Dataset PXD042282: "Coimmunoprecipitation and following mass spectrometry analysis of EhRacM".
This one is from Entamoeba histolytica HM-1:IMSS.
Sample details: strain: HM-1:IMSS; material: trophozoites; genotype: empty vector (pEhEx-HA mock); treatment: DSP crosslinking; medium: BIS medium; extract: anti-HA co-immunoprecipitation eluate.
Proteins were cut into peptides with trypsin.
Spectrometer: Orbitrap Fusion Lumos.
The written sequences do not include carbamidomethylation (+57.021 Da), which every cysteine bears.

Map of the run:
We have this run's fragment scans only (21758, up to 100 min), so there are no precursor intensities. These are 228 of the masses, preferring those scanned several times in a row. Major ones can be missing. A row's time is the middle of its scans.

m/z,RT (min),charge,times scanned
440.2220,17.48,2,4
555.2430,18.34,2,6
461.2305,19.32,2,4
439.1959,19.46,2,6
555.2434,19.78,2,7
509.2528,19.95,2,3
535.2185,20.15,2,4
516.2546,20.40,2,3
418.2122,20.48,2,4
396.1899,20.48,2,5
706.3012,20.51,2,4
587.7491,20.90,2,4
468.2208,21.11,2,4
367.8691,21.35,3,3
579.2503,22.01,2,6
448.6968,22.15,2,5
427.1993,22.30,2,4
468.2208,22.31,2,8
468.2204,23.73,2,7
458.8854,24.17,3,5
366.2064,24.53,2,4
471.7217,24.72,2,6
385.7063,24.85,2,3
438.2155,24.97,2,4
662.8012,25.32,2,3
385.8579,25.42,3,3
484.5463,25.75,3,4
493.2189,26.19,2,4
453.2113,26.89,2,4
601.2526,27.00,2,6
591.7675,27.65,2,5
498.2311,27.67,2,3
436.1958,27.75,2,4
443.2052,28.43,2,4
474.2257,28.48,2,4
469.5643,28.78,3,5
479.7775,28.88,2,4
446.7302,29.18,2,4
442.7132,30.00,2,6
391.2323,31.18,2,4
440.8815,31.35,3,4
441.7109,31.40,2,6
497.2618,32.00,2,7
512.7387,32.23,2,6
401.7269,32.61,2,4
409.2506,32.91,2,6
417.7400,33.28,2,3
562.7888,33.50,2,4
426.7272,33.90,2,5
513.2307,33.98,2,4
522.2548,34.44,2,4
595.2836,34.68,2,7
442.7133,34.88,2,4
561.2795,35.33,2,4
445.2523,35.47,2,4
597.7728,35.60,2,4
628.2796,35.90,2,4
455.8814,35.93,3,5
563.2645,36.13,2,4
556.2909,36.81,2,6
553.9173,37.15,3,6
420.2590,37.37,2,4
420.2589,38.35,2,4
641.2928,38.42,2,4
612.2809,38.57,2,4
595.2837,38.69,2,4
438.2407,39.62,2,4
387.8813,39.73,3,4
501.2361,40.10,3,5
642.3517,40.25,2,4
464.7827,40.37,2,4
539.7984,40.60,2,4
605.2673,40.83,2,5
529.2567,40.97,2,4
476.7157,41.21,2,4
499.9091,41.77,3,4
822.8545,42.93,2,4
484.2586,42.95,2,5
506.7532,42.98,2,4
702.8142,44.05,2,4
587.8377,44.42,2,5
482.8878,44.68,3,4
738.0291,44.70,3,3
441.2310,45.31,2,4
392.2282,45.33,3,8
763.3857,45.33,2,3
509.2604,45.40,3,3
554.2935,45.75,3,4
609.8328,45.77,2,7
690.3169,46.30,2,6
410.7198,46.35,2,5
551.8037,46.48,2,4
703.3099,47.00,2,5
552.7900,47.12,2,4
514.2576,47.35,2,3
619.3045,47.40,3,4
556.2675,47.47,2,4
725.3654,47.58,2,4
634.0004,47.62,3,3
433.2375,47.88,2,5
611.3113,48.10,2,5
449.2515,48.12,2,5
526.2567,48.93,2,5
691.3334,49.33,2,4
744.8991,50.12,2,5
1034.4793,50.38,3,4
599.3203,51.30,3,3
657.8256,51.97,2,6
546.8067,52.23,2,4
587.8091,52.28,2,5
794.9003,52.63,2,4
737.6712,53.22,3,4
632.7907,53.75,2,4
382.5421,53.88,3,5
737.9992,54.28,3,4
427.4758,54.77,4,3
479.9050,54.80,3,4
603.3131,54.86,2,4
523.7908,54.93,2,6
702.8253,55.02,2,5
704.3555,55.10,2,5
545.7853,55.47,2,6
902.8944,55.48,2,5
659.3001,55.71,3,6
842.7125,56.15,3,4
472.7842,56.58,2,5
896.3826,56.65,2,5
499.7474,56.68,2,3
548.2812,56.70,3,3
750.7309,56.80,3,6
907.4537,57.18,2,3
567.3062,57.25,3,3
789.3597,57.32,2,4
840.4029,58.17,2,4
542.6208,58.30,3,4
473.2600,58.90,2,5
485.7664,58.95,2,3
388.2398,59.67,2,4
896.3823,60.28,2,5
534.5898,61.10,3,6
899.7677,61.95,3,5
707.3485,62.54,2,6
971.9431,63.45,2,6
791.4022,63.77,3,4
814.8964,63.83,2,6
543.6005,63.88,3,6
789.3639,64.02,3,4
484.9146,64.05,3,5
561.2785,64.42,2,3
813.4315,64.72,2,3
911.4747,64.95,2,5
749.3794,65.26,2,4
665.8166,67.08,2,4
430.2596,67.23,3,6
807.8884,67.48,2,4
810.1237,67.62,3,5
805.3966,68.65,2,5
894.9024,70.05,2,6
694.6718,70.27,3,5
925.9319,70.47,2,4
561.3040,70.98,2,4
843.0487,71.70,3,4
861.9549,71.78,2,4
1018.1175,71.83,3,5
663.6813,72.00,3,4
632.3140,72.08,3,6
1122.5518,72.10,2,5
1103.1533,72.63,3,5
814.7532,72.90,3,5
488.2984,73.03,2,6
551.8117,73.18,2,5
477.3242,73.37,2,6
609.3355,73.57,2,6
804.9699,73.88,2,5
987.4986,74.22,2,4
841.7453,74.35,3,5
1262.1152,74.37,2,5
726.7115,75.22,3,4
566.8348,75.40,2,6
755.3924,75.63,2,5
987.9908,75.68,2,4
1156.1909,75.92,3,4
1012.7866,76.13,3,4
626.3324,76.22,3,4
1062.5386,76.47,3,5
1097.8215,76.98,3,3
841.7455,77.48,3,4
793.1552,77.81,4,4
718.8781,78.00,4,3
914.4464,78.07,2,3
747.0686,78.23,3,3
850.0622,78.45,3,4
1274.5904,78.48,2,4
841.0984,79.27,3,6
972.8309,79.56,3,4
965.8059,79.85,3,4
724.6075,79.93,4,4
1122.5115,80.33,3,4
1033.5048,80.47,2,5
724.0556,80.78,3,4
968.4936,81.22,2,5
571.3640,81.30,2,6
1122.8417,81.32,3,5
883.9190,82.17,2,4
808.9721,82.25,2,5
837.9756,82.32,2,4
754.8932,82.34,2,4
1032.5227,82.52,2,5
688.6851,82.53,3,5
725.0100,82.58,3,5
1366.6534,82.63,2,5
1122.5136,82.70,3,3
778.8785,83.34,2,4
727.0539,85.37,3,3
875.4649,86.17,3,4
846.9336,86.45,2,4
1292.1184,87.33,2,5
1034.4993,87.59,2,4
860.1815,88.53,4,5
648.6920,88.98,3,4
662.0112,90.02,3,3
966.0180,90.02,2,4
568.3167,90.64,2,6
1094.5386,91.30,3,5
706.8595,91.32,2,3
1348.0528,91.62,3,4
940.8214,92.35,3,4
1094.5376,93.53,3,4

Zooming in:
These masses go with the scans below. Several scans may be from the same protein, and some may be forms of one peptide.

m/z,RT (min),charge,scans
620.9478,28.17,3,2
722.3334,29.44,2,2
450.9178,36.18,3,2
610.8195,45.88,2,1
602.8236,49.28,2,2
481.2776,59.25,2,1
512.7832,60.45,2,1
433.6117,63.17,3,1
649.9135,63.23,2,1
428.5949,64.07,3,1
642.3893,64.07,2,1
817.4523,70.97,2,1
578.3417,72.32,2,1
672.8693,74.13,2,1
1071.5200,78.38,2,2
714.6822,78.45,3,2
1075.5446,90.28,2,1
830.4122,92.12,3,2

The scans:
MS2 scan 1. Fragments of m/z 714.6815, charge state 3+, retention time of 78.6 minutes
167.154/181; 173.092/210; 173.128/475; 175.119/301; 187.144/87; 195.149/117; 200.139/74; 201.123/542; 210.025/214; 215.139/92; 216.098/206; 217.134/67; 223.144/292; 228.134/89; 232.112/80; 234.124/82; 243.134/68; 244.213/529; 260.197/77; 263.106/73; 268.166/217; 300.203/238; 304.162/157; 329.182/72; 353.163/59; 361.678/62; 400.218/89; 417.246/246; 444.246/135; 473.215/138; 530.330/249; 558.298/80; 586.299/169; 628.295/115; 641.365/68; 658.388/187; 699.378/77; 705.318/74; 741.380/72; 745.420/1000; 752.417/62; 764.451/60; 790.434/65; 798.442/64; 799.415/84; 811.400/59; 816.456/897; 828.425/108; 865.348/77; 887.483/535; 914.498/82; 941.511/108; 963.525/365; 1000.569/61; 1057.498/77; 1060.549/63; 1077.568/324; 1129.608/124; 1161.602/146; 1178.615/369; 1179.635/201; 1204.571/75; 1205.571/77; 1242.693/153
Matched peaks: [(173.092, "b2"), (173.128, "internal-VT-CO"), (175.119, "y1"), (187.144, "internal-TL-CO"), (200.139, "internal-LN-CO"), (201.123, "internal-VT"), (215.139, "internal-TL"), (216.098, "internal-TN"), (228.134, "internal-LN"), (243.134, "internal-IE"), (268.166, "b3-H2O"), (304.162, "y2"), (329.182, "internal-TLN"), (400.218, "b4"), (417.246, "y3"), (530.330, "y4"), (641.365, "y5-NH3"), (658.388, "y5"), (705.318, "b7"), (745.420, "y6"), (798.442, "y7-H2O"), (816.456, "y7"), (865.348, "b8"), (963.525, "y8"), (1060.549, "y9-NH3"), (1077.568, "y9"), (1178.615, "y10")]
Potential peptides:
1. ATLNSAM[Oxidation]CVTNFASQLIER | very high
From: Actin-related protein 2/3 complex subunit 4 (EHI_030820, C4LSV0)

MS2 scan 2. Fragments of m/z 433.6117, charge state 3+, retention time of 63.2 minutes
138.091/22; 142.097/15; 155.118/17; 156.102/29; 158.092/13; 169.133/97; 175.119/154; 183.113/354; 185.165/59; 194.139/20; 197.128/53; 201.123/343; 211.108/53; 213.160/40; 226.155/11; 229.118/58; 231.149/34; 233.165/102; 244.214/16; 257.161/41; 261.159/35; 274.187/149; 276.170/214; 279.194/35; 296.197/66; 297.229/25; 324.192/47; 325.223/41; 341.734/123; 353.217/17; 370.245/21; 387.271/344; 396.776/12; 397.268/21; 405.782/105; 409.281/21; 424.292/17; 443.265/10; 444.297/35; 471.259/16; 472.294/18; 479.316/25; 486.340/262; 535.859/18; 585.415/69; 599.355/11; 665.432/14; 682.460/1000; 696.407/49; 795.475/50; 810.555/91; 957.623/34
Matched peaks: [(158.092, "y1-NH3"), (169.133, "internal-PV-CO"), (175.119, "y1"), (185.165, "internal-VI-CO"), (194.139, "y3(2+)"), (197.128, "internal-PV"), (201.123, "a2"), (211.108, "b2-H2O"), (213.160, "internal-VI"), (226.155, "internal-KP"), (229.118, "b2"), (233.165, "internal-IF-CO"), (257.161, "y2-NH3"), (261.159, "internal-IF"), (274.187, "y2"), (276.170, "internal-FK"), (296.197, "internal-PVV"), (324.192, "b3-H2O"), (325.223, "internal-KPV"), (341.734, "y6(2+)"), (370.245, "y3-NH3"), (387.271, "y3"), (397.268, "y7-NH3(2+)"), (405.782, "y7(2+)"), (409.281, "internal-PVVI"), (424.292, "internal-KPVV"), (471.259, "b4-H2O"), (472.294, "internal-FKPV"), (479.316, "y8(2+)"), (486.340, "y4"), (535.859, "y9(2+)"), (599.355, "b5-H2O"), (665.432, "y6-NH3"), (682.460, "y6"), (696.407, "b6-H2O"), (795.475, "b7-H2O"), (810.555, "y7"), (957.623, "y8")]
Potential peptides:
1. EVIFKPVVIVR | very high
From: Actin-related protein 2/3 complex subunit 4 (EHI_030820, C4LSV0)

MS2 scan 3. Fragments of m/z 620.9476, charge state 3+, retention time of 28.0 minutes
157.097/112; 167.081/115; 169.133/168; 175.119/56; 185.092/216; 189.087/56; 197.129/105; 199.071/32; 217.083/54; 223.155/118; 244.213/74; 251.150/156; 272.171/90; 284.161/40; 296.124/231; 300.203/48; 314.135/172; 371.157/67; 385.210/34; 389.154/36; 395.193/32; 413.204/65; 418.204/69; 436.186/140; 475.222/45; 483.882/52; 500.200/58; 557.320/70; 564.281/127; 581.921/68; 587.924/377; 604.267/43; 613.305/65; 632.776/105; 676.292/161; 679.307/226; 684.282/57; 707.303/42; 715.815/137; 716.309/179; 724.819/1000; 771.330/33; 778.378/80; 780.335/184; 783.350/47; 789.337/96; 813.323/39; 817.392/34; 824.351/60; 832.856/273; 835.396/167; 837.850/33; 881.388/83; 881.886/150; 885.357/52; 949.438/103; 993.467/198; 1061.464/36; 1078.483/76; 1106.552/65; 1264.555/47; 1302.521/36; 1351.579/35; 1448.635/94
Matched peaks: [(157.097, "internal-GV"), (167.081, "internal-PS-H2O"), (169.133, "a2"), (185.092, "internal-PS"), (189.087, "internal-SE-CO"), (197.129, "b2"), (199.071, "internal-SE-H2O"), (217.083, "internal-SE"), (284.161, "b3"), (296.124, "internal-PSE-H2O"), (314.135, "internal-PSE"), (371.157, "internal-EPSG"), (385.210, "a4"), (395.193, "b4-H2O"), (413.204, "b4"), (418.204, "y7(2+)"), (436.186, "y3"), (475.222, "y8(2+)"), (500.200, "internal-PSGEE"), (564.281, "y4"), (587.924, "y16(3+)"), (604.267, "y10(2+)"), (632.776, "y11(2+)"), (676.292, "y12(2+)"), (679.307, "y5"), (715.815, "y13-H2O(2+)"), (716.309, "y13-NH3(2+)"), (724.819, "y13(2+)"), (778.378, "y6"), (780.335, "y14-H2O(2+)"), (783.350, "b8"), (789.337, "y14(2+)"), (817.392, "y7-H2O"), (824.351, "y15-NH3(2+)"), (832.856, "y15(2+)"), (835.396, "y7"), (881.388, "y16(2+)"), (881.886, "y16(2+) isotope"), (949.438, "y8"), (1061.464, "y9-NH3"), (1078.483, "y9"), (1264.555, "y11"), (1351.579, "y12"), (1448.635, "y13")]
Potential peptides:
1. VPSEPSGEENGVDKCEK | very high
From: Actin-related protein 2/3 complex subunit 4 (EHI_030820, C4LSV0)

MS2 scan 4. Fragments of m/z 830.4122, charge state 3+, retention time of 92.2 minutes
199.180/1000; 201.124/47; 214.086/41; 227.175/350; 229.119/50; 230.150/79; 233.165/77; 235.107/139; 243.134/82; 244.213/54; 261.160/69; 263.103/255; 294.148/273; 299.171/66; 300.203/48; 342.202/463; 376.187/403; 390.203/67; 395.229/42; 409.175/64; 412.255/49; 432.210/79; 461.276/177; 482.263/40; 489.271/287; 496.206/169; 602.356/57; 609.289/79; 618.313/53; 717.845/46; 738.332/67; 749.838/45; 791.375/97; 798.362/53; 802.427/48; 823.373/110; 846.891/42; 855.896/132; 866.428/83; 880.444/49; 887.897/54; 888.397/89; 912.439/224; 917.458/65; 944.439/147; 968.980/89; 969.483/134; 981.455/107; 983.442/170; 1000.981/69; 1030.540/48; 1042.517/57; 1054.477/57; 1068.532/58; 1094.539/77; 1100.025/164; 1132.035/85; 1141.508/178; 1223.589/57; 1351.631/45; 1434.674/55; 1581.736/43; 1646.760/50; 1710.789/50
Matched peaks: [(199.180, "a2"), (201.124, "internal-IS"), (227.175, "b2"), (229.119, "internal-ID"), (230.150, "y2-CH4SO"), (233.165, "internal-FI-CO"), (235.107, "internal-DF-CO"), (243.134, "internal-IE"), (261.160, "internal-FI"), (263.103, "internal-DF"), (294.148, "y2"), (342.202, "b3"), (376.187, "internal-IDF"), (390.203, "internal-IEF"), (409.175, "y3"), (432.210, "y4-CH4SO"), (461.276, "a4"), (489.271, "b4"), (496.206, "y4"), (602.356, "b5"), (609.289, "y5"), (717.845, "y12-CH4SO(2+)"), (738.332, "y6"), (749.838, "y12(2+)"), (791.375, "y13-CH4SO(2+)"), (802.427, "y7-CH4SO"), (823.373, "y13(2+)"), (855.896, "y14-CH4SO(2+)"), (866.428, "y7"), (887.897, "y14(2+)"), (888.397, "y14(2+) isotope"), (912.439, "y15-CH4SO(2+)"), (917.458, "y8-CH4SO"), (944.439, "y15(2+)"), (968.980, "y16-CH4SO(2+)"), (969.483, "y16-CH4SO(2+) isotope"), (981.455, "y8"), (1000.981, "y16(2+)"), (1030.540, "y9-CH4SO"), (1094.539, "y9"), (1100.025, "y18-CH4SO(2+)"), (1132.035, "y18(2+)"), (1223.589, "y10"), (1351.631, "y11"), (1434.674, "y12-CH4SO"), (1581.736, "y13-CH4SO"), (1710.789, "y14-CH4SO")]
Potential peptides:
1. LIDFIIEFM[Oxidation]QEIDKEISDM[Oxidation]K | very high
From: Actin-related protein 2/3 complex subunit 4 (EHI_030820, C4LSV0)
Probable second peptide in the scan: QAVIIGYFSDASVSAGQNSDATYK (3+, m/z 831.40): b3 299.171, b4 412.255, y4 482.263, y7 798.362, y9 983.442, y10 1054.477, y11 1141.508

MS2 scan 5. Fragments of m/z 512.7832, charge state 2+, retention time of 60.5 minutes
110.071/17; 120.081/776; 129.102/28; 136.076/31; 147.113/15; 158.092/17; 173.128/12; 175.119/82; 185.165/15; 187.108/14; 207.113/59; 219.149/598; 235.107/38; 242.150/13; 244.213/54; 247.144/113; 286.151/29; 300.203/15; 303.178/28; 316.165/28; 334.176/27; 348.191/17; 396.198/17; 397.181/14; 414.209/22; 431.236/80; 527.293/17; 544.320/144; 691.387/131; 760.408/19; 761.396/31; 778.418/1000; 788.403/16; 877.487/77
Matched peaks: [(120.081, "imm(F)"), (158.092, "y1-NH3"), (175.119, "y1"), (187.108, "internal-VS"), (207.113, "internal-SF-CO"), (219.149, "a2"), (235.107, "internal-SF"), (242.150, "internal-LQ"), (247.144, "b2"), (286.151, "y2-NH3"), (303.178, "y2"), (316.165, "b3-H2O"), (334.176, "b3"), (348.191, "internal-SFL"), (414.209, "y3-NH3"), (431.236, "y3"), (527.293, "y4-NH3"), (544.320, "y4"), (691.387, "y5"), (760.408, "y6-H2O"), (761.396, "y6-NH3"), (778.418, "y6"), (877.487, "y7")]
Potential peptides:
1. FVSFLQQR | very high
From: Actin-related protein 2/3 complex subunit 4 (EHI_030820, C4LSV0)

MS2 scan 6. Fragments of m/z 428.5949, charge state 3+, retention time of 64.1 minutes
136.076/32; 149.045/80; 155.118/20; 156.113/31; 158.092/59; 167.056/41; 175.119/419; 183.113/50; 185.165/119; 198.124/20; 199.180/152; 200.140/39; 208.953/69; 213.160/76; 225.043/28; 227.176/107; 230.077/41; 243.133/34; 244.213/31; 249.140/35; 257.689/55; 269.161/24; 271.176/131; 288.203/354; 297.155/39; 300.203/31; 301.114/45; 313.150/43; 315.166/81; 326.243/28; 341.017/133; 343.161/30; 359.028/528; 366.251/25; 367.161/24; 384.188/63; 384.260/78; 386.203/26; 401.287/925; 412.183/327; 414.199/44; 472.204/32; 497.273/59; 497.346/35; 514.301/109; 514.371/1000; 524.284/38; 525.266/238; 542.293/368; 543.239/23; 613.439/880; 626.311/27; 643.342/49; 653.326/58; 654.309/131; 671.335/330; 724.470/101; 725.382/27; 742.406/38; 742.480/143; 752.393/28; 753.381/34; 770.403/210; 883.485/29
Matched peaks: [(158.092, "y1-NH3"), (175.119, "y1"), (183.113, "b2-NH3"), (185.165, "internal-VI-CO"), (199.180, "internal-IL-CO"), (200.140, "b2"), (213.160, "internal-VI"), (227.176, "internal-IL"), (230.077, "internal-DN"), (243.133, "internal-LE"), (257.689, "y4(2+)"), (271.176, "y2-NH3"), (288.203, "y2"), (297.155, "b3-H2O"), (301.114, "internal-ADN"), (315.166, "b3"), (326.243, "internal-VIL"), (343.161, "internal-DNL"), (384.260, "y3-NH3"), (401.287, "y3"), (412.183, "b4-NH3"), (414.199, "internal-ADNL"), (472.204, "internal-DNLE"), (497.346, "y4-NH3"), (514.301, "a5"), (514.371, "y4"), (524.284, "b5-H2O"), (525.266, "b5-NH3"), (542.293, "b5"), (613.439, "y5"), (643.342, "a6"), (653.326, "b6-H2O"), (654.309, "b6-NH3"), (671.335, "b6"), (724.470, "y6-H2O"), (742.406, "a7"), (742.480, "y6"), (752.393, "b7-H2O"), (753.381, "b7-NH3"), (770.403, "b7"), (883.485, "b8")]
Potential peptides:
1. KADNLEVILLR | very high
From: Actin-related protein 2/3 complex subunit 4 (EHI_030820, C4LSV0)

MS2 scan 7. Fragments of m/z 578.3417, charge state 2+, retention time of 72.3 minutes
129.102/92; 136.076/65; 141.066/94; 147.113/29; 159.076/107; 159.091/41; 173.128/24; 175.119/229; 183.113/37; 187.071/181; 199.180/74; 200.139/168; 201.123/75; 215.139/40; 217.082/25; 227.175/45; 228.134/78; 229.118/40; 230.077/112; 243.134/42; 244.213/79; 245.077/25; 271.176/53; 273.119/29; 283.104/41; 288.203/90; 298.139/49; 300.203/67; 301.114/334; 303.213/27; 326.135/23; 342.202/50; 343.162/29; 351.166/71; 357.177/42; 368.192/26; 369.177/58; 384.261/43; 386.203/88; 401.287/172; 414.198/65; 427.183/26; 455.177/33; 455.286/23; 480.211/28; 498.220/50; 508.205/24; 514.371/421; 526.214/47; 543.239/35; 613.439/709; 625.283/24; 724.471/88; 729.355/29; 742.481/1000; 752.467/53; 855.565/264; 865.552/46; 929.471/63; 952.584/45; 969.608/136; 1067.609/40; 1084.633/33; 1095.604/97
Compared with scan 6, the neutral mass is about 128.09 Da lighter. Shared peaks include that scan's y1, y2, y3, y4, y5 and y6. Shifted by that mass: that scan's b3 to 187.071 (b2 here), b5 to 414.198 (b4 here), b6 to 543.239 (b5 here).
Matched peaks: [(159.076, "a2"), (175.119, "y1"), (187.071, "b2"), (199.180, "internal-IL-CO"), (200.139, "internal-NL-CO"), (201.123, "internal-EV-CO"), (215.139, "internal-LE-CO"), (227.175, "internal-IL"), (228.134, "internal-NL"), (229.118, "internal-EV"), (230.077, "internal-DN"), (243.134, "internal-LE"), (271.176, "y2-NH3"), (273.119, "a3"), (283.104, "b3-H2O"), (288.203, "y2"), (301.114, "b3"), (342.202, "internal-LEV"), (343.162, "internal-DNL"), (357.177, "internal-NLE"), (384.261, "y3-NH3"), (386.203, "a4"), (401.287, "y3"), (414.198, "b4"), (455.286, "internal-LEVI"), (514.371, "y4"), (526.214, "b5-NH3"), (543.239, "b5"), (613.439, "y5"), (625.283, "b6-NH3"), (724.471, "y6-H2O"), (742.481, "y6"), (855.565, "y7"), (952.584, "y8-NH3"), (969.608, "y8"), (1067.609, "y9-NH3"), (1084.633, "y9")]
Potential peptides:
1. ADNLEVILLR | very high
From: Actin-related protein 2/3 complex subunit 4 (EHI_030820, C4LSV0)

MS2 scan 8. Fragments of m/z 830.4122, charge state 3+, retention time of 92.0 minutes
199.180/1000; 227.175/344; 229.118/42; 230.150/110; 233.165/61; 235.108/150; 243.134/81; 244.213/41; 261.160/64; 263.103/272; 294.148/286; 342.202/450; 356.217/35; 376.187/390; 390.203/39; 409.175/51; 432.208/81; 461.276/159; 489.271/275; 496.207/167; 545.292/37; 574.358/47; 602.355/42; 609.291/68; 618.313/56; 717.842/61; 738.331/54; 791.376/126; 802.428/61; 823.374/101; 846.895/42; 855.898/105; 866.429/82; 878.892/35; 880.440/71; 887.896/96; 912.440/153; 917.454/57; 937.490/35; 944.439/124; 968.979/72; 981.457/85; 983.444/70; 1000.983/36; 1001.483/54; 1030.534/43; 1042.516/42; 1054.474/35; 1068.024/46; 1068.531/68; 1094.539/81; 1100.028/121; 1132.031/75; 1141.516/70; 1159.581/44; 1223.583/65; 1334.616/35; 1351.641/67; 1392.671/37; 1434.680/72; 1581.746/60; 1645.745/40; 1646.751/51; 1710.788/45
The same precursor as scan 4 and at about the same time. The peaks in common include scan 4's y9, y10, y11, y13(2+), y14(2+), y15(2+), y16(2+) and y18(2+).
Matched peaks: [(199.180, "a2"), (227.175, "b2"), (229.118, "internal-ID"), (230.150, "y2-CH4SO"), (233.165, "internal-FI-CO"), (235.108, "internal-DF-CO"), (243.134, "internal-IE"), (261.160, "internal-FI"), (263.103, "internal-DF"), (294.148, "y2"), (342.202, "b3"), (356.217, "internal-IIE"), (376.187, "internal-IDF"), (390.203, "internal-IEF"), (409.175, "y3"), (432.208, "y4-CH4SO"), (461.276, "a4"), (489.271, "b4"), (496.207, "y4"), (545.292, "y5-CH4SO"), (574.358, "a5"), (602.355, "b5"), (609.291, "y5"), (738.331, "y6"), (791.376, "y13-CH4SO(2+)"), (802.428, "y7-CH4SO"), (823.374, "y13(2+)"), (855.898, "y14-CH4SO(2+)"), (866.429, "y7"), (878.892, "y14-H2O(2+)"), (887.896, "y14(2+)"), (912.440, "y15-CH4SO(2+)"), (917.454, "y8-CH4SO"), (944.439, "y15(2+)"), (968.979, "y16-CH4SO(2+)"), (981.457, "y8"), (1000.983, "y16(2+)"), (1001.483, "y16(2+) isotope"), (1094.539, "y9"), (1100.028, "y18-CH4SO(2+)"), (1132.031, "y18(2+)"), (1159.581, "y10-CH4SO"), (1223.583, "y10"), (1334.616, "y11-NH3"), (1351.641, "y11"), (1434.680, "y12-CH4SO"), (1581.746, "y13-CH4SO"), (1645.745, "y13"), (1646.751, "y13 isotope"), (1710.788, "y14-CH4SO")]
Potential peptides:
1. LIDFIIEFM[Oxidation]QEIDKEISDM[Oxidation]K | very high
From: Actin-related protein 2/3 complex subunit 4 (EHI_030820, C4LSV0)

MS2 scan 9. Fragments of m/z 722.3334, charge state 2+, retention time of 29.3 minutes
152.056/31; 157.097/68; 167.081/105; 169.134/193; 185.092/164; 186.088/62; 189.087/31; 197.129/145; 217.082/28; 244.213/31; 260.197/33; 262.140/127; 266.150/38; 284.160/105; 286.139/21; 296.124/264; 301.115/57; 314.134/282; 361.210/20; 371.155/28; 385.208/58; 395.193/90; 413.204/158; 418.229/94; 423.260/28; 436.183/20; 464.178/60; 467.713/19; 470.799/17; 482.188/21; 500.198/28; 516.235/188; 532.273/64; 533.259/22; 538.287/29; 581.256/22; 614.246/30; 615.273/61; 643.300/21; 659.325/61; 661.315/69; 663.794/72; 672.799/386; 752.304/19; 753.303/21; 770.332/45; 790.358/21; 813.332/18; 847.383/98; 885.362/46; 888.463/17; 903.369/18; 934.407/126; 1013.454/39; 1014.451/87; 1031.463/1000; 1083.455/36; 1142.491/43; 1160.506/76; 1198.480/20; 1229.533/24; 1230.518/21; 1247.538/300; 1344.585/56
Against scan 3, this peptide measures about 417.17 Da lighter. The peaks in common include that scan's b2, b3 and b4. Moved by the same mass: scan 3's y5 to 262.140 (y2 here), y6 to 361.210 (y3 here), y7 to 418.229 (y4 here), y8 to 532.273 (y5 here), y9 to 661.315 (y6 here).
Matched peaks: [(157.097, "internal-GV"), (167.081, "internal-PS-H2O"), (169.134, "a2"), (185.092, "internal-PS"), (189.087, "internal-SE-CO"), (197.129, "b2"), (217.082, "internal-SE"), (262.140, "y2"), (266.150, "b3-H2O"), (284.160, "b3"), (296.124, "internal-PSE-H2O"), (301.115, "internal-ENG"), (314.134, "internal-PSE"), (361.210, "y3"), (371.155, "internal-EPSG"), (385.208, "a4"), (395.193, "b4-H2O"), (413.204, "b4"), (418.229, "y4"), (467.713, "y9(2+)"), (500.198, "internal-PSGEE"), (516.235, "y10(2+)"), (532.273, "y5"), (614.246, "internal-PSGEEN"), (615.273, "y12-H2O(2+)"), (643.300, "y6-H2O"), (661.315, "y6"), (663.794, "y13-H2O(2+)"), (672.799, "y13(2+)"), (790.358, "y7"), (847.383, "y8"), (934.407, "y9"), (1013.454, "y10-H2O"), (1031.463, "y10"), (1083.455, "b11"), (1142.491, "y11-H2O"), (1160.506, "y11"), (1229.533, "y12-H2O"), (1230.518, "y12-NH3"), (1247.538, "y12"), (1344.585, "y13")]
Potential peptides:
1. VPSEPSGEENGVDK | very high
From: Actin-related protein 2/3 complex subunit 4 (EHI_030820, C4LSV0)

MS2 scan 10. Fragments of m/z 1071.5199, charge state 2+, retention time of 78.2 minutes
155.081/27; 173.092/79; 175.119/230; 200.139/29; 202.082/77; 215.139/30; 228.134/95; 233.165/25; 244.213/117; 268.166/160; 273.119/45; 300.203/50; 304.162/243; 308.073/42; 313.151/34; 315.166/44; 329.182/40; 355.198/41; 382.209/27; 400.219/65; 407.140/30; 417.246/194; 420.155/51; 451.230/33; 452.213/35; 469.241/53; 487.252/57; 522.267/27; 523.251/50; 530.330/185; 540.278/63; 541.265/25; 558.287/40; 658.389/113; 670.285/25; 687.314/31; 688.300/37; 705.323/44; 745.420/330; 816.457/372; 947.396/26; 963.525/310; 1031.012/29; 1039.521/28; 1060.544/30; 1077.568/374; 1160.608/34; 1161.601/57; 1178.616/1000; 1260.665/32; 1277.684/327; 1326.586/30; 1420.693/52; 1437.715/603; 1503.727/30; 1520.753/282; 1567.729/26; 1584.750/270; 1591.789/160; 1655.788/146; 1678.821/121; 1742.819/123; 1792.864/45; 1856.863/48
The same neutral mass as scan 1, in a different charge state and at about the same time. Recurring here: that scan's y3, y4, y5, y6, y7, y8, y9 and y10.
Matched peaks: [(155.081, "b2-H2O"), (173.092, "b2"), (175.119, "y1"), (200.139, "internal-LN-CO"), (202.082, "internal-NS"), (215.139, "internal-TL"), (228.134, "internal-LN"), (268.166, "b3-H2O"), (273.119, "internal-NSA"), (304.162, "y2"), (308.073, "internal-M[Oxidation]C"), (315.166, "internal-LNS"), (329.182, "internal-TLN"), (382.209, "b4-H2O"), (400.219, "b4"), (407.140, "internal-M[Oxidation]CV"), (417.246, "y3"), (420.155, "internal-NSAM[Oxidation]"), (469.241, "b5-H2O"), (487.252, "b5"), (530.330, "y4"), (540.278, "b6-H2O"), (541.265, "b6-NH3"), (558.287, "b6"), (658.389, "y5"), (687.314, "b7-H2O"), (688.300, "b7-NH3"), (705.323, "b7"), (745.420, "y6"), (816.457, "y7"), (947.396, "b9-NH3"), (963.525, "y8"), (1039.521, "precursor-CH4SO(2+)"), (1060.544, "y9-NH3"), (1077.568, "y9"), (1160.608, "y10-H2O"), (1178.616, "y10"), (1260.665, "y11-NH3"), (1277.684, "y11"), (1326.586, "b12"), (1420.693, "y12-NH3"), (1437.715, "y12"), (1520.753, "y13-CH4SO"), (1567.729, "y13-NH3"), (1584.750, "y13"), (1591.789, "y14-CH4SO"), (1655.788, "y14"), (1678.821, "y15-CH4SO"), (1742.819, "y15"), (1792.864, "y16-CH4SO"), (1856.863, "y16")]
Potential peptides:
1. ATLNSAM[Oxidation]CVTNFASQLIER | very high
From: Actin-related protein 2/3 complex subunit 4 (EHI_030820, C4LSV0)

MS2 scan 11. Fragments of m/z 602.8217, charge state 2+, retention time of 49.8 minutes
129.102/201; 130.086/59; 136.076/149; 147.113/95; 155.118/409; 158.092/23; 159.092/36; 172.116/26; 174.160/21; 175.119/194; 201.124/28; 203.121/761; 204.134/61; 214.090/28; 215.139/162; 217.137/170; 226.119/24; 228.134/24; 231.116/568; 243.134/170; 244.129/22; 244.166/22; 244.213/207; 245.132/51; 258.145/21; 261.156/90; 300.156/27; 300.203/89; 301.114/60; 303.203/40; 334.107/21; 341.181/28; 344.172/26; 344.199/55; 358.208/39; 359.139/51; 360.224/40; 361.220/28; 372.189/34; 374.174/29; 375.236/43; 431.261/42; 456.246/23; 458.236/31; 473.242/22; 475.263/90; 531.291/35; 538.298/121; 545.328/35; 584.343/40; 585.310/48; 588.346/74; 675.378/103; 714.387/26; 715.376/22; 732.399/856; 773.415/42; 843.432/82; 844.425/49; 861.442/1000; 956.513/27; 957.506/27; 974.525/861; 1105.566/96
Matched peaks: [(158.092, "y1-NH3"), (175.119, "y1"), (201.124, "internal-SI"), (203.121, "a2"), (215.139, "internal-IE-CO"), (217.137, "internal-MI-CO"), (228.134, "internal-IN"), (231.116, "b2"), (243.134, "internal-IE"), (245.132, "internal-MI"), (258.145, "internal-GSI"), (300.156, "internal-IEG"), (344.199, "b3"), (361.220, "y3"), (372.189, "internal-GSIN"), (374.174, "internal-MIE"), (458.236, "y4-NH3"), (473.242, "b4"), (475.263, "y4"), (588.346, "y5"), (675.378, "y6"), (714.387, "y7-H2O"), (715.376, "y7-NH3"), (732.399, "y7"), (843.432, "y8-H2O"), (844.425, "b8"), (861.442, "y8"), (956.513, "y9-H2O"), (957.506, "y9-NH3"), (974.525, "y9"), (1105.566, "y10")]
Potential peptides:
1. VMIEGSINSVR | very high
From: Actin-related protein 2/3 complex subunit 4 (EHI_030820, C4LSV0)

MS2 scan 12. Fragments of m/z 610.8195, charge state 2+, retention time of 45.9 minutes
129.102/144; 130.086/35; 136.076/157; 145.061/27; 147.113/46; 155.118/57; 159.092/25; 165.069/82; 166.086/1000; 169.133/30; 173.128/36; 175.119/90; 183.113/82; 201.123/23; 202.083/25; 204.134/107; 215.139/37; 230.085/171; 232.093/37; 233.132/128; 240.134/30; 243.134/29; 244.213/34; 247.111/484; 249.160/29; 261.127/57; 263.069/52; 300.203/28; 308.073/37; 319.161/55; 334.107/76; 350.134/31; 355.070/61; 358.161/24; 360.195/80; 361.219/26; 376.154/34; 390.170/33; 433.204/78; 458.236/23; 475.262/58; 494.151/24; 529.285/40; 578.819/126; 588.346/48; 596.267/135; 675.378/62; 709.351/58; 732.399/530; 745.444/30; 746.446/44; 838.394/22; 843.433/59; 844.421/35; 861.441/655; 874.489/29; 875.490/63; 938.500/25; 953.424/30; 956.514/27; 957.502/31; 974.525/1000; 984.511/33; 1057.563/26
Relative to scan 11, the neutral mass is about 16.00 Da heavier. The peaks in common include scan 11's y1, y3, y4, y5, y6, y7, y8 and y9. Shifted by that mass: scan 11's b2 to 247.111, b3 to 360.195.
Matched peaks: [(145.061, "internal-GS"), (173.128, "internal-SI-CO"), (175.119, "y1"), (183.113, "b2-CH4SO"), (201.123, "internal-SI"), (202.083, "internal-NS"), (215.139, "internal-IE-CO"), (233.132, "internal-M[Oxidation]I-CO"), (243.134, "internal-IE"), (247.111, "b2"), (261.127, "internal-M[Oxidation]I"), (360.195, "b3"), (361.219, "y3"), (390.170, "internal-M[Oxidation]IE"), (458.236, "y4-NH3"), (475.262, "y4"), (578.819, "precursor-CH4SO(2+)"), (588.346, "y5"), (675.378, "y6"), (732.399, "y7"), (843.433, "y8-H2O"), (844.421, "y8-NH3"), (861.441, "y8"), (956.514, "y9-H2O"), (957.502, "y9-NH3"), (974.525, "y9"), (1057.563, "y10-CH4SO")]
Potential peptides:
1. VM[Oxidation]IEGSINSVR | very high
From: Actin-related protein 2/3 complex subunit 4 (EHI_030820, C4LSV0)
Probable second peptide in the scan: M[Oxidation]CWEKEDELYNDGK (3+, m/z 611.59): y1 147.113, y2 204.134, b2 308.073, y3 319.161, y4 433.204, b3 494.151, y5 596.267, y6 709.351, y7 838.394, y8 953.424

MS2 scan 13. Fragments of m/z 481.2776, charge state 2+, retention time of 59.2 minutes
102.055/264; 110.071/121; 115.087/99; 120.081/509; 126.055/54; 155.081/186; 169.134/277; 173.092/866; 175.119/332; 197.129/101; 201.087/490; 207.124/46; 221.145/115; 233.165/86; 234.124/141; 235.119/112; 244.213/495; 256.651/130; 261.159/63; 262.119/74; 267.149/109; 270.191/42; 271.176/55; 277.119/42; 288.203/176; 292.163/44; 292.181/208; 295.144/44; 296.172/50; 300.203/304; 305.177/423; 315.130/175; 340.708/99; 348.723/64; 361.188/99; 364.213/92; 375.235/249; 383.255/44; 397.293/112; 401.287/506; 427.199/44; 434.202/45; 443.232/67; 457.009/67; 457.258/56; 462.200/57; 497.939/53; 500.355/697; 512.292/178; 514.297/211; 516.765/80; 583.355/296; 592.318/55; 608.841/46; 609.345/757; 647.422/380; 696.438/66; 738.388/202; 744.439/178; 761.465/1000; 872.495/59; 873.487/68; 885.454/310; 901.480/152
Matched peaks: [(102.055, "imm(E)"), (120.081, "imm(F)"), (173.092, "a2"), (175.119, "y1"), (201.087, "b2"), (234.124, "internal-NF-CO"), (262.119, "internal-NF"), (270.191, "y2-H2O"), (271.176, "y2-NH3"), (288.203, "y2"), (315.130, "b3"), (361.188, "internal-NFV"), (401.287, "y3"), (434.202, "a4"), (462.200, "b4"), (500.355, "y4"), (647.422, "y5"), (744.439, "y6-NH3"), (761.465, "y6"), (872.495, "y7-H2O"), (873.487, "y7-NH3")]
Potential peptides:
1. AENFVILR | very high
From: Actin-related protein 2/3 complex subunit 4 (EHI_030820, C4LSV0)

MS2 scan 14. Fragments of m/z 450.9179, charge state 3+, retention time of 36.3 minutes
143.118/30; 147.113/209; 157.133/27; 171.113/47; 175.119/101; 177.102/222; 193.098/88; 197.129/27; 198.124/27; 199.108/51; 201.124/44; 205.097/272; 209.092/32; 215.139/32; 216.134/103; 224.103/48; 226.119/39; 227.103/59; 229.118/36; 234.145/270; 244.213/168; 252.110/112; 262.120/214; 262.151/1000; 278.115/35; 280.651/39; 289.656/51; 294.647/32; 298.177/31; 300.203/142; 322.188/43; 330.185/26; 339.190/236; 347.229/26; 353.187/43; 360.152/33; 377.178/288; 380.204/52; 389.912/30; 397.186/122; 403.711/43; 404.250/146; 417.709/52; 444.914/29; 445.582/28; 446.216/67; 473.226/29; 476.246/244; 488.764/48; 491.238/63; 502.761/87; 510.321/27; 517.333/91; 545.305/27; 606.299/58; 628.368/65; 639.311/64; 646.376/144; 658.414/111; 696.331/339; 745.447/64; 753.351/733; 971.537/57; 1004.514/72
Matched peaks: [(147.113, "y1"), (216.134, "y2-H2O"), (234.145, "y2"), (252.110, "b2"), (294.647, "b5-H2O(2+)"), (347.229, "y3"), (353.187, "b6(2+)"), (380.204, "b3"), (404.250, "y4"), (417.709, "b7(2+)"), (444.914, "precursor-H2O(3+)"), (502.761, "b9(2+)"), (517.333, "y5"), (606.299, "b5"), (628.368, "y6-H2O"), (646.376, "y6"), (745.447, "y7"), (971.537, "y9"), (1004.514, "b9")]
Potential peptides:
1. HNKPEVELGLSK | very high
From: Actin-related protein 2/3 complex subunit 4 (EHI_030820, C4LSV0)

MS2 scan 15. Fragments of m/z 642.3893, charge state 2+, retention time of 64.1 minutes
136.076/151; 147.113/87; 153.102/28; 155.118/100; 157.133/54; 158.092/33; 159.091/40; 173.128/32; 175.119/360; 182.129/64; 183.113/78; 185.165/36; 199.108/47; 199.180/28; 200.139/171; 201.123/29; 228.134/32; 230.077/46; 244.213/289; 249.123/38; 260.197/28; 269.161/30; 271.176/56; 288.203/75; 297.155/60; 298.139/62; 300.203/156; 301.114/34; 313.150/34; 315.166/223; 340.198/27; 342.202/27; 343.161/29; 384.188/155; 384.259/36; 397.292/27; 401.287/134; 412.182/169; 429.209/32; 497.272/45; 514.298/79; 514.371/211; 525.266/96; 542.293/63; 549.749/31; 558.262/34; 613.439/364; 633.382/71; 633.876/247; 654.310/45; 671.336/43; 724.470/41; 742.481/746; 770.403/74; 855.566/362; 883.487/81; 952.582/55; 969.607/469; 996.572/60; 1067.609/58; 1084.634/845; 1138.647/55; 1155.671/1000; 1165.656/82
Same neutral mass as scan 6, at another charge and at about the same time. Shared peaks include scan 6's b7, b8, y1, y2, y3, y4, y5 and y6.
Matched peaks: [(158.092, "y1-NH3"), (175.119, "y1"), (182.129, "b2-H2O"), (183.113, "b2-NH3"), (200.139, "b2"), (228.134, "internal-NL"), (230.077, "internal-DN"), (271.176, "y2-NH3"), (288.203, "y2"), (297.155, "b3-H2O"), (298.139, "b3-NH3"), (301.114, "internal-ADN"), (315.166, "b3"), (342.202, "internal-LEV"), (343.161, "internal-DNL"), (384.259, "y3-NH3"), (401.287, "y3"), (412.182, "b4-NH3"), (429.209, "b4"), (514.298, "a5"), (514.371, "y4"), (525.266, "b5-NH3"), (542.293, "b5"), (613.439, "y5"), (633.382, "precursor-H2O(2+)"), (633.876, "precursor-NH3(2+)"), (654.310, "b6-NH3"), (671.336, "b6"), (724.470, "y6-H2O"), (742.481, "y6"), (770.403, "b7"), (855.566, "y7"), (883.487, "b8"), (952.582, "y8-NH3"), (969.607, "y8"), (996.572, "b9"), (1067.609, "y9-NH3"), (1084.634, "y9"), (1138.647, "y10-NH3"), (1155.671, "y10")]
Potential peptides:
1. KADNLEVILLR | very high
From: Actin-related protein 2/3 complex subunit 4 (EHI_030820, C4LSV0)

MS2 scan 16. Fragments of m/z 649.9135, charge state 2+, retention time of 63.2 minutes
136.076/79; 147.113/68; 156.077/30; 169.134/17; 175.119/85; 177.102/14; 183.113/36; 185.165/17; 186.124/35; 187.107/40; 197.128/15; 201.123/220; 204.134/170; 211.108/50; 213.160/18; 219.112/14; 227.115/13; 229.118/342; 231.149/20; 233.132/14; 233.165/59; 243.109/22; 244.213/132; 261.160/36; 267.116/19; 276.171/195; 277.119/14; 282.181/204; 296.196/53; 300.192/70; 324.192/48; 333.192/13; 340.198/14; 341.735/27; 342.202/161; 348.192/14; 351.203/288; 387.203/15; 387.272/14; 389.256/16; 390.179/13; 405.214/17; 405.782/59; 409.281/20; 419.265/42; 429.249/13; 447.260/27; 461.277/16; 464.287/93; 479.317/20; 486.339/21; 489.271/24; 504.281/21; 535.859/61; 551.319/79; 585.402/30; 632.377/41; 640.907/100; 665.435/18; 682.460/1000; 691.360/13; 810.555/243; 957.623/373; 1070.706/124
The same neutral mass as scan 2, at another charge and at about the same time. Shared peaks include that scan's y4, y6, y6(2+), y7, y7(2+), y8, y8(2+) and y9(2+).
Matched peaks: [(169.134, "internal-PV-CO"), (175.119, "y1"), (185.165, "internal-VI-CO"), (197.128, "internal-PV"), (201.123, "a2"), (211.108, "b2-H2O"), (213.160, "internal-VI"), (229.118, "b2"), (233.165, "internal-IF-CO"), (261.160, "internal-IF"), (276.171, "internal-FK"), (296.196, "internal-PVV"), (324.192, "b3-H2O"), (341.735, "y6(2+)"), (342.202, "b3"), (387.272, "y3"), (389.256, "internal-IFK"), (405.782, "y7(2+)"), (409.281, "internal-PVVI"), (461.277, "a4"), (479.317, "y8(2+)"), (486.339, "y4"), (489.271, "b4"), (535.859, "y9(2+)"), (640.907, "precursor-H2O(2+)"), (665.435, "y6-NH3"), (682.460, "y6"), (810.555, "y7"), (957.623, "y8"), (1070.706, "y9")]
Potential peptides:
1. EVIFKPVVIVR | very high
From: Actin-related protein 2/3 complex subunit 4 (EHI_030820, C4LSV0)

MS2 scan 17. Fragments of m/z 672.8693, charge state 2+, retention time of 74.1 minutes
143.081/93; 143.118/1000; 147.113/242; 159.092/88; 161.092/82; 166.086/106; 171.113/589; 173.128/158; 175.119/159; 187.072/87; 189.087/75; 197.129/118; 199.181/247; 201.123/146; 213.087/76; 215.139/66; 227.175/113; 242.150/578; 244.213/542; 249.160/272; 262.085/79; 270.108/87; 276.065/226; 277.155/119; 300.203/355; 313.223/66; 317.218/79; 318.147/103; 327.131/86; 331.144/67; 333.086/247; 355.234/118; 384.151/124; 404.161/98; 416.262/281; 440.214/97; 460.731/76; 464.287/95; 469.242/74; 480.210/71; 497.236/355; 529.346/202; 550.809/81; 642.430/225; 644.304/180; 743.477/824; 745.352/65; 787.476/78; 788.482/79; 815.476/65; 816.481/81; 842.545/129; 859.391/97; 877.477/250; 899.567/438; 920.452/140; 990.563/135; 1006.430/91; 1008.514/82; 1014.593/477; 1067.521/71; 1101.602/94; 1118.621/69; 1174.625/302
Matched peaks: [(143.118, "a2"), (171.113, "b2"), (175.119, "y1"), (242.150, "internal-GLA"), (331.144, "b3"), (333.086, "internal-CDG"), (355.234, "internal-LGLA"), (416.262, "y4"), (529.346, "y5"), (642.430, "y6"), (743.477, "y7"), (842.545, "y8"), (899.567, "y9"), (1014.593, "y10"), (1174.625, "y11")]
Potential peptides:
1. GICDGVTLLGLAR | very high
From: Vps53 N-terminal domain-containing protein (EHI_073620, C4LXM2)

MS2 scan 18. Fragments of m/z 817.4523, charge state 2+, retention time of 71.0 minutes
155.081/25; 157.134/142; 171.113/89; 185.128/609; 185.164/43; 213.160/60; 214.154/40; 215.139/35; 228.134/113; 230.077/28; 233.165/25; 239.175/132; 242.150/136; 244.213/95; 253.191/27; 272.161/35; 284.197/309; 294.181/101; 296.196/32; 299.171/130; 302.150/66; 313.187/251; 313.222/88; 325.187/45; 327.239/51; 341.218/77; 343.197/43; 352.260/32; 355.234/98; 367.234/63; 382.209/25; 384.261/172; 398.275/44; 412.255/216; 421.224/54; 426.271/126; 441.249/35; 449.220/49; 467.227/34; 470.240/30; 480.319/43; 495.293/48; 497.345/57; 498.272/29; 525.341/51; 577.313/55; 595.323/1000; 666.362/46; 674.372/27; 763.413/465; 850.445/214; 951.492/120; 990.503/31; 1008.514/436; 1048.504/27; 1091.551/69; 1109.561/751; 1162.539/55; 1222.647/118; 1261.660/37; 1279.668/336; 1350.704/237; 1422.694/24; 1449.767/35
Matched peaks: [(155.081, "internal-PG"), (157.134, "a2"), (171.113, "internal-AV"), (185.128, "b2"), (215.139, "internal-IT"), (228.134, "internal-VAG"), (242.150, "internal-AVA"), (272.161, "internal-GIT"), (284.197, "b3"), (294.181, "y2"), (299.171, "internal-AVAG"), (302.150, "internal-PGF"), (327.239, "a4"), (341.218, "internal-VAGI"), (343.197, "internal-AGIT"), (355.234, "b4"), (384.261, "a5"), (412.255, "b5"), (441.249, "y3"), (449.220, "internal-PGFF"), (470.240, "internal-PAPGF"), (497.345, "a6"), (498.272, "y4"), (525.341, "b6"), (595.323, "y5"), (666.362, "y6"), (763.413, "y7"), (850.445, "y8"), (951.492, "y9"), (990.503, "y10-H2O"), (1008.514, "y10"), (1091.551, "y11-H2O"), (1109.561, "y11"), (1222.647, "y12"), (1261.660, "y13-H2O"), (1279.668, "y13"), (1350.704, "y14"), (1449.767, "y15")]
Potential peptides:
1. IAVAGITGTSPAPGFFK | very high
From: Actin-related protein 2/3 complex subunit 4 (EHI_030820, C4LSV0)
Probable second peptide in the scan: VIFLNDCVGEEVIK (2+, m/z 817.93): b2 213.160, y6 674.372, y9 1048.504, y10 1162.539, y12 1422.694

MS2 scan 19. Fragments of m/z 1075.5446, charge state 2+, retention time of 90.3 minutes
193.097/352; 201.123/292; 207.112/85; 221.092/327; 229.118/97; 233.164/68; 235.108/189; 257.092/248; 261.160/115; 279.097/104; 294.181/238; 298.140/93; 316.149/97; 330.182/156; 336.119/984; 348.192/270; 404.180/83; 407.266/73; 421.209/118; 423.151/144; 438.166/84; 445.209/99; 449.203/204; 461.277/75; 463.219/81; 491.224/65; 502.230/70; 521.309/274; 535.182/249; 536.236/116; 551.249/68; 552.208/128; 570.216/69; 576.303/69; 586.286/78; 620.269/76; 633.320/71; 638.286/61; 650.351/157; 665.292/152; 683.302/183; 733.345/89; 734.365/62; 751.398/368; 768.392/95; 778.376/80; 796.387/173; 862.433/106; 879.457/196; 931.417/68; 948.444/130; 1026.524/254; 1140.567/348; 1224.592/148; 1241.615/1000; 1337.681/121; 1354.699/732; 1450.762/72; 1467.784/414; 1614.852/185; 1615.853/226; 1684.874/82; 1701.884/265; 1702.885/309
Matched peaks: [(193.097, "a2"), (201.123, "internal-IS"), (207.112, "internal-SF-CO"), (221.092, "b2"), (229.118, "internal-DI"), (233.164, "internal-FL-CO"), (235.108, "internal-SF"), (261.160, "internal-FL"), (279.097, "internal-YD"), (294.181, "y2"), (298.140, "internal-DIS-H2O"), (316.149, "internal-DIS"), (330.182, "internal-ISF-H2O"), (336.119, "b3"), (348.192, "internal-ISF"), (407.266, "y3"), (421.209, "a4"), (449.203, "b4"), (461.277, "internal-ISFL"), (463.219, "internal-DISF"), (491.224, "internal-TNFQ"), (521.309, "y4"), (536.236, "b5"), (633.320, "y5-NH3"), (650.351, "y5"), (665.292, "b6-H2O"), (683.302, "b6"), (734.365, "y6-NH3"), (751.398, "y6"), (768.392, "a7"), (778.376, "b7-H2O"), (796.387, "b7"), (862.433, "y7-NH3"), (879.457, "y7"), (1026.524, "y8"), (1140.567, "y9"), (1224.592, "y10-NH3"), (1241.615, "y10"), (1337.681, "y11-NH3"), (1354.699, "y11"), (1450.762, "y12-NH3"), (1467.784, "y12"), (1614.852, "y13"), (1615.853, "y13 isotope"), (1701.884, "y14"), (1702.885, "y14 isotope")]
Potential peptides:
1. GYDISFLITNFQTENLFK | very high
From: Actin-related protein 2/3 complex subunit 4 (EHI_030820, C4LSV0)

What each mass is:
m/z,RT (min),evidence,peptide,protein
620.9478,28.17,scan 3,VPSEPSGEENGVDKCEK,Actin-related protein 2/3 complex subunit 4 (C4LSV0)
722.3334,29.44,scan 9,VPSEPSGEENGVDK,Actin-related protein 2/3 complex subunit 4 (C4LSV0)
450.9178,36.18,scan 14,HNKPEVELGLSK,Actin-related protein 2/3 complex subunit 4 (C4LSV0)
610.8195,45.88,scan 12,VM[Oxidation]IEGSINSVR,Actin-related protein 2/3 complex subunit 4 (C4LSV0)
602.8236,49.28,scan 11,VMIEGSINSVR,Actin-related protein 2/3 complex subunit 4 (C4LSV0)
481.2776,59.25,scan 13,AENFVILR,Actin-related protein 2/3 complex subunit 4 (C4LSV0)
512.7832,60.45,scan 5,FVSFLQQR,Actin-related protein 2/3 complex subunit 4 (C4LSV0)
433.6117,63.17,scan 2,EVIFKPVVIVR,Actin-related protein 2/3 complex subunit 4 (C4LSV0)
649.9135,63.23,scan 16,EVIFKPVVIVR,Actin-related protein 2/3 complex subunit 4 (C4LSV0)
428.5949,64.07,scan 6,KADNLEVILLR,Actin-related protein 2/3 complex subunit 4 (C4LSV0)
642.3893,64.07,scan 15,KADNLEVILLR,Actin-related protein 2/3 complex subunit 4 (C4LSV0)
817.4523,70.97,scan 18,IAVAGITGTSPAPGFFK,Actin-related protein 2/3 complex subunit 4 (C4LSV0)
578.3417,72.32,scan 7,ADNLEVILLR,Actin-related protein 2/3 complex subunit 4 (C4LSV0)
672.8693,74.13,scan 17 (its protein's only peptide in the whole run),GICDGVTLLGLAR,Vps53 N-terminal domain-containing protein (C4LXM2) (rests on one peptide)
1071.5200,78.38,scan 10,ATLNSAM[Oxidation]CVTNFASQLIER,Actin-related protein 2/3 complex subunit 4 (C4LSV0)
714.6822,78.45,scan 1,ATLNSAM[Oxidation]CVTNFASQLIER,Actin-related protein 2/3 complex subunit 4 (C4LSV0)
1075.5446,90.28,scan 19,GYDISFLITNFQTENLFK,Actin-related protein 2/3 complex subunit 4 (C4LSV0)
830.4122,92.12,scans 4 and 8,LIDFIIEFM[Oxidation]QEIDKEISDM[Oxidation]K,Actin-related protein 2/3 complex subunit 4 (C4LSV0)

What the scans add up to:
- Scans 1, 2, 3, 4, 5, 6, 7, 8, 9, 10, 11, 12, 13, 14, 15, 16, 18 and 19: 13 peptides of Actin-related protein 2/3 complex subunit 4 (EHI_030820, C4LSV0). These scans cover residues 14-83, 90-100, 102-117, 123-140, 143-162 and 171-187 of its 191 residues.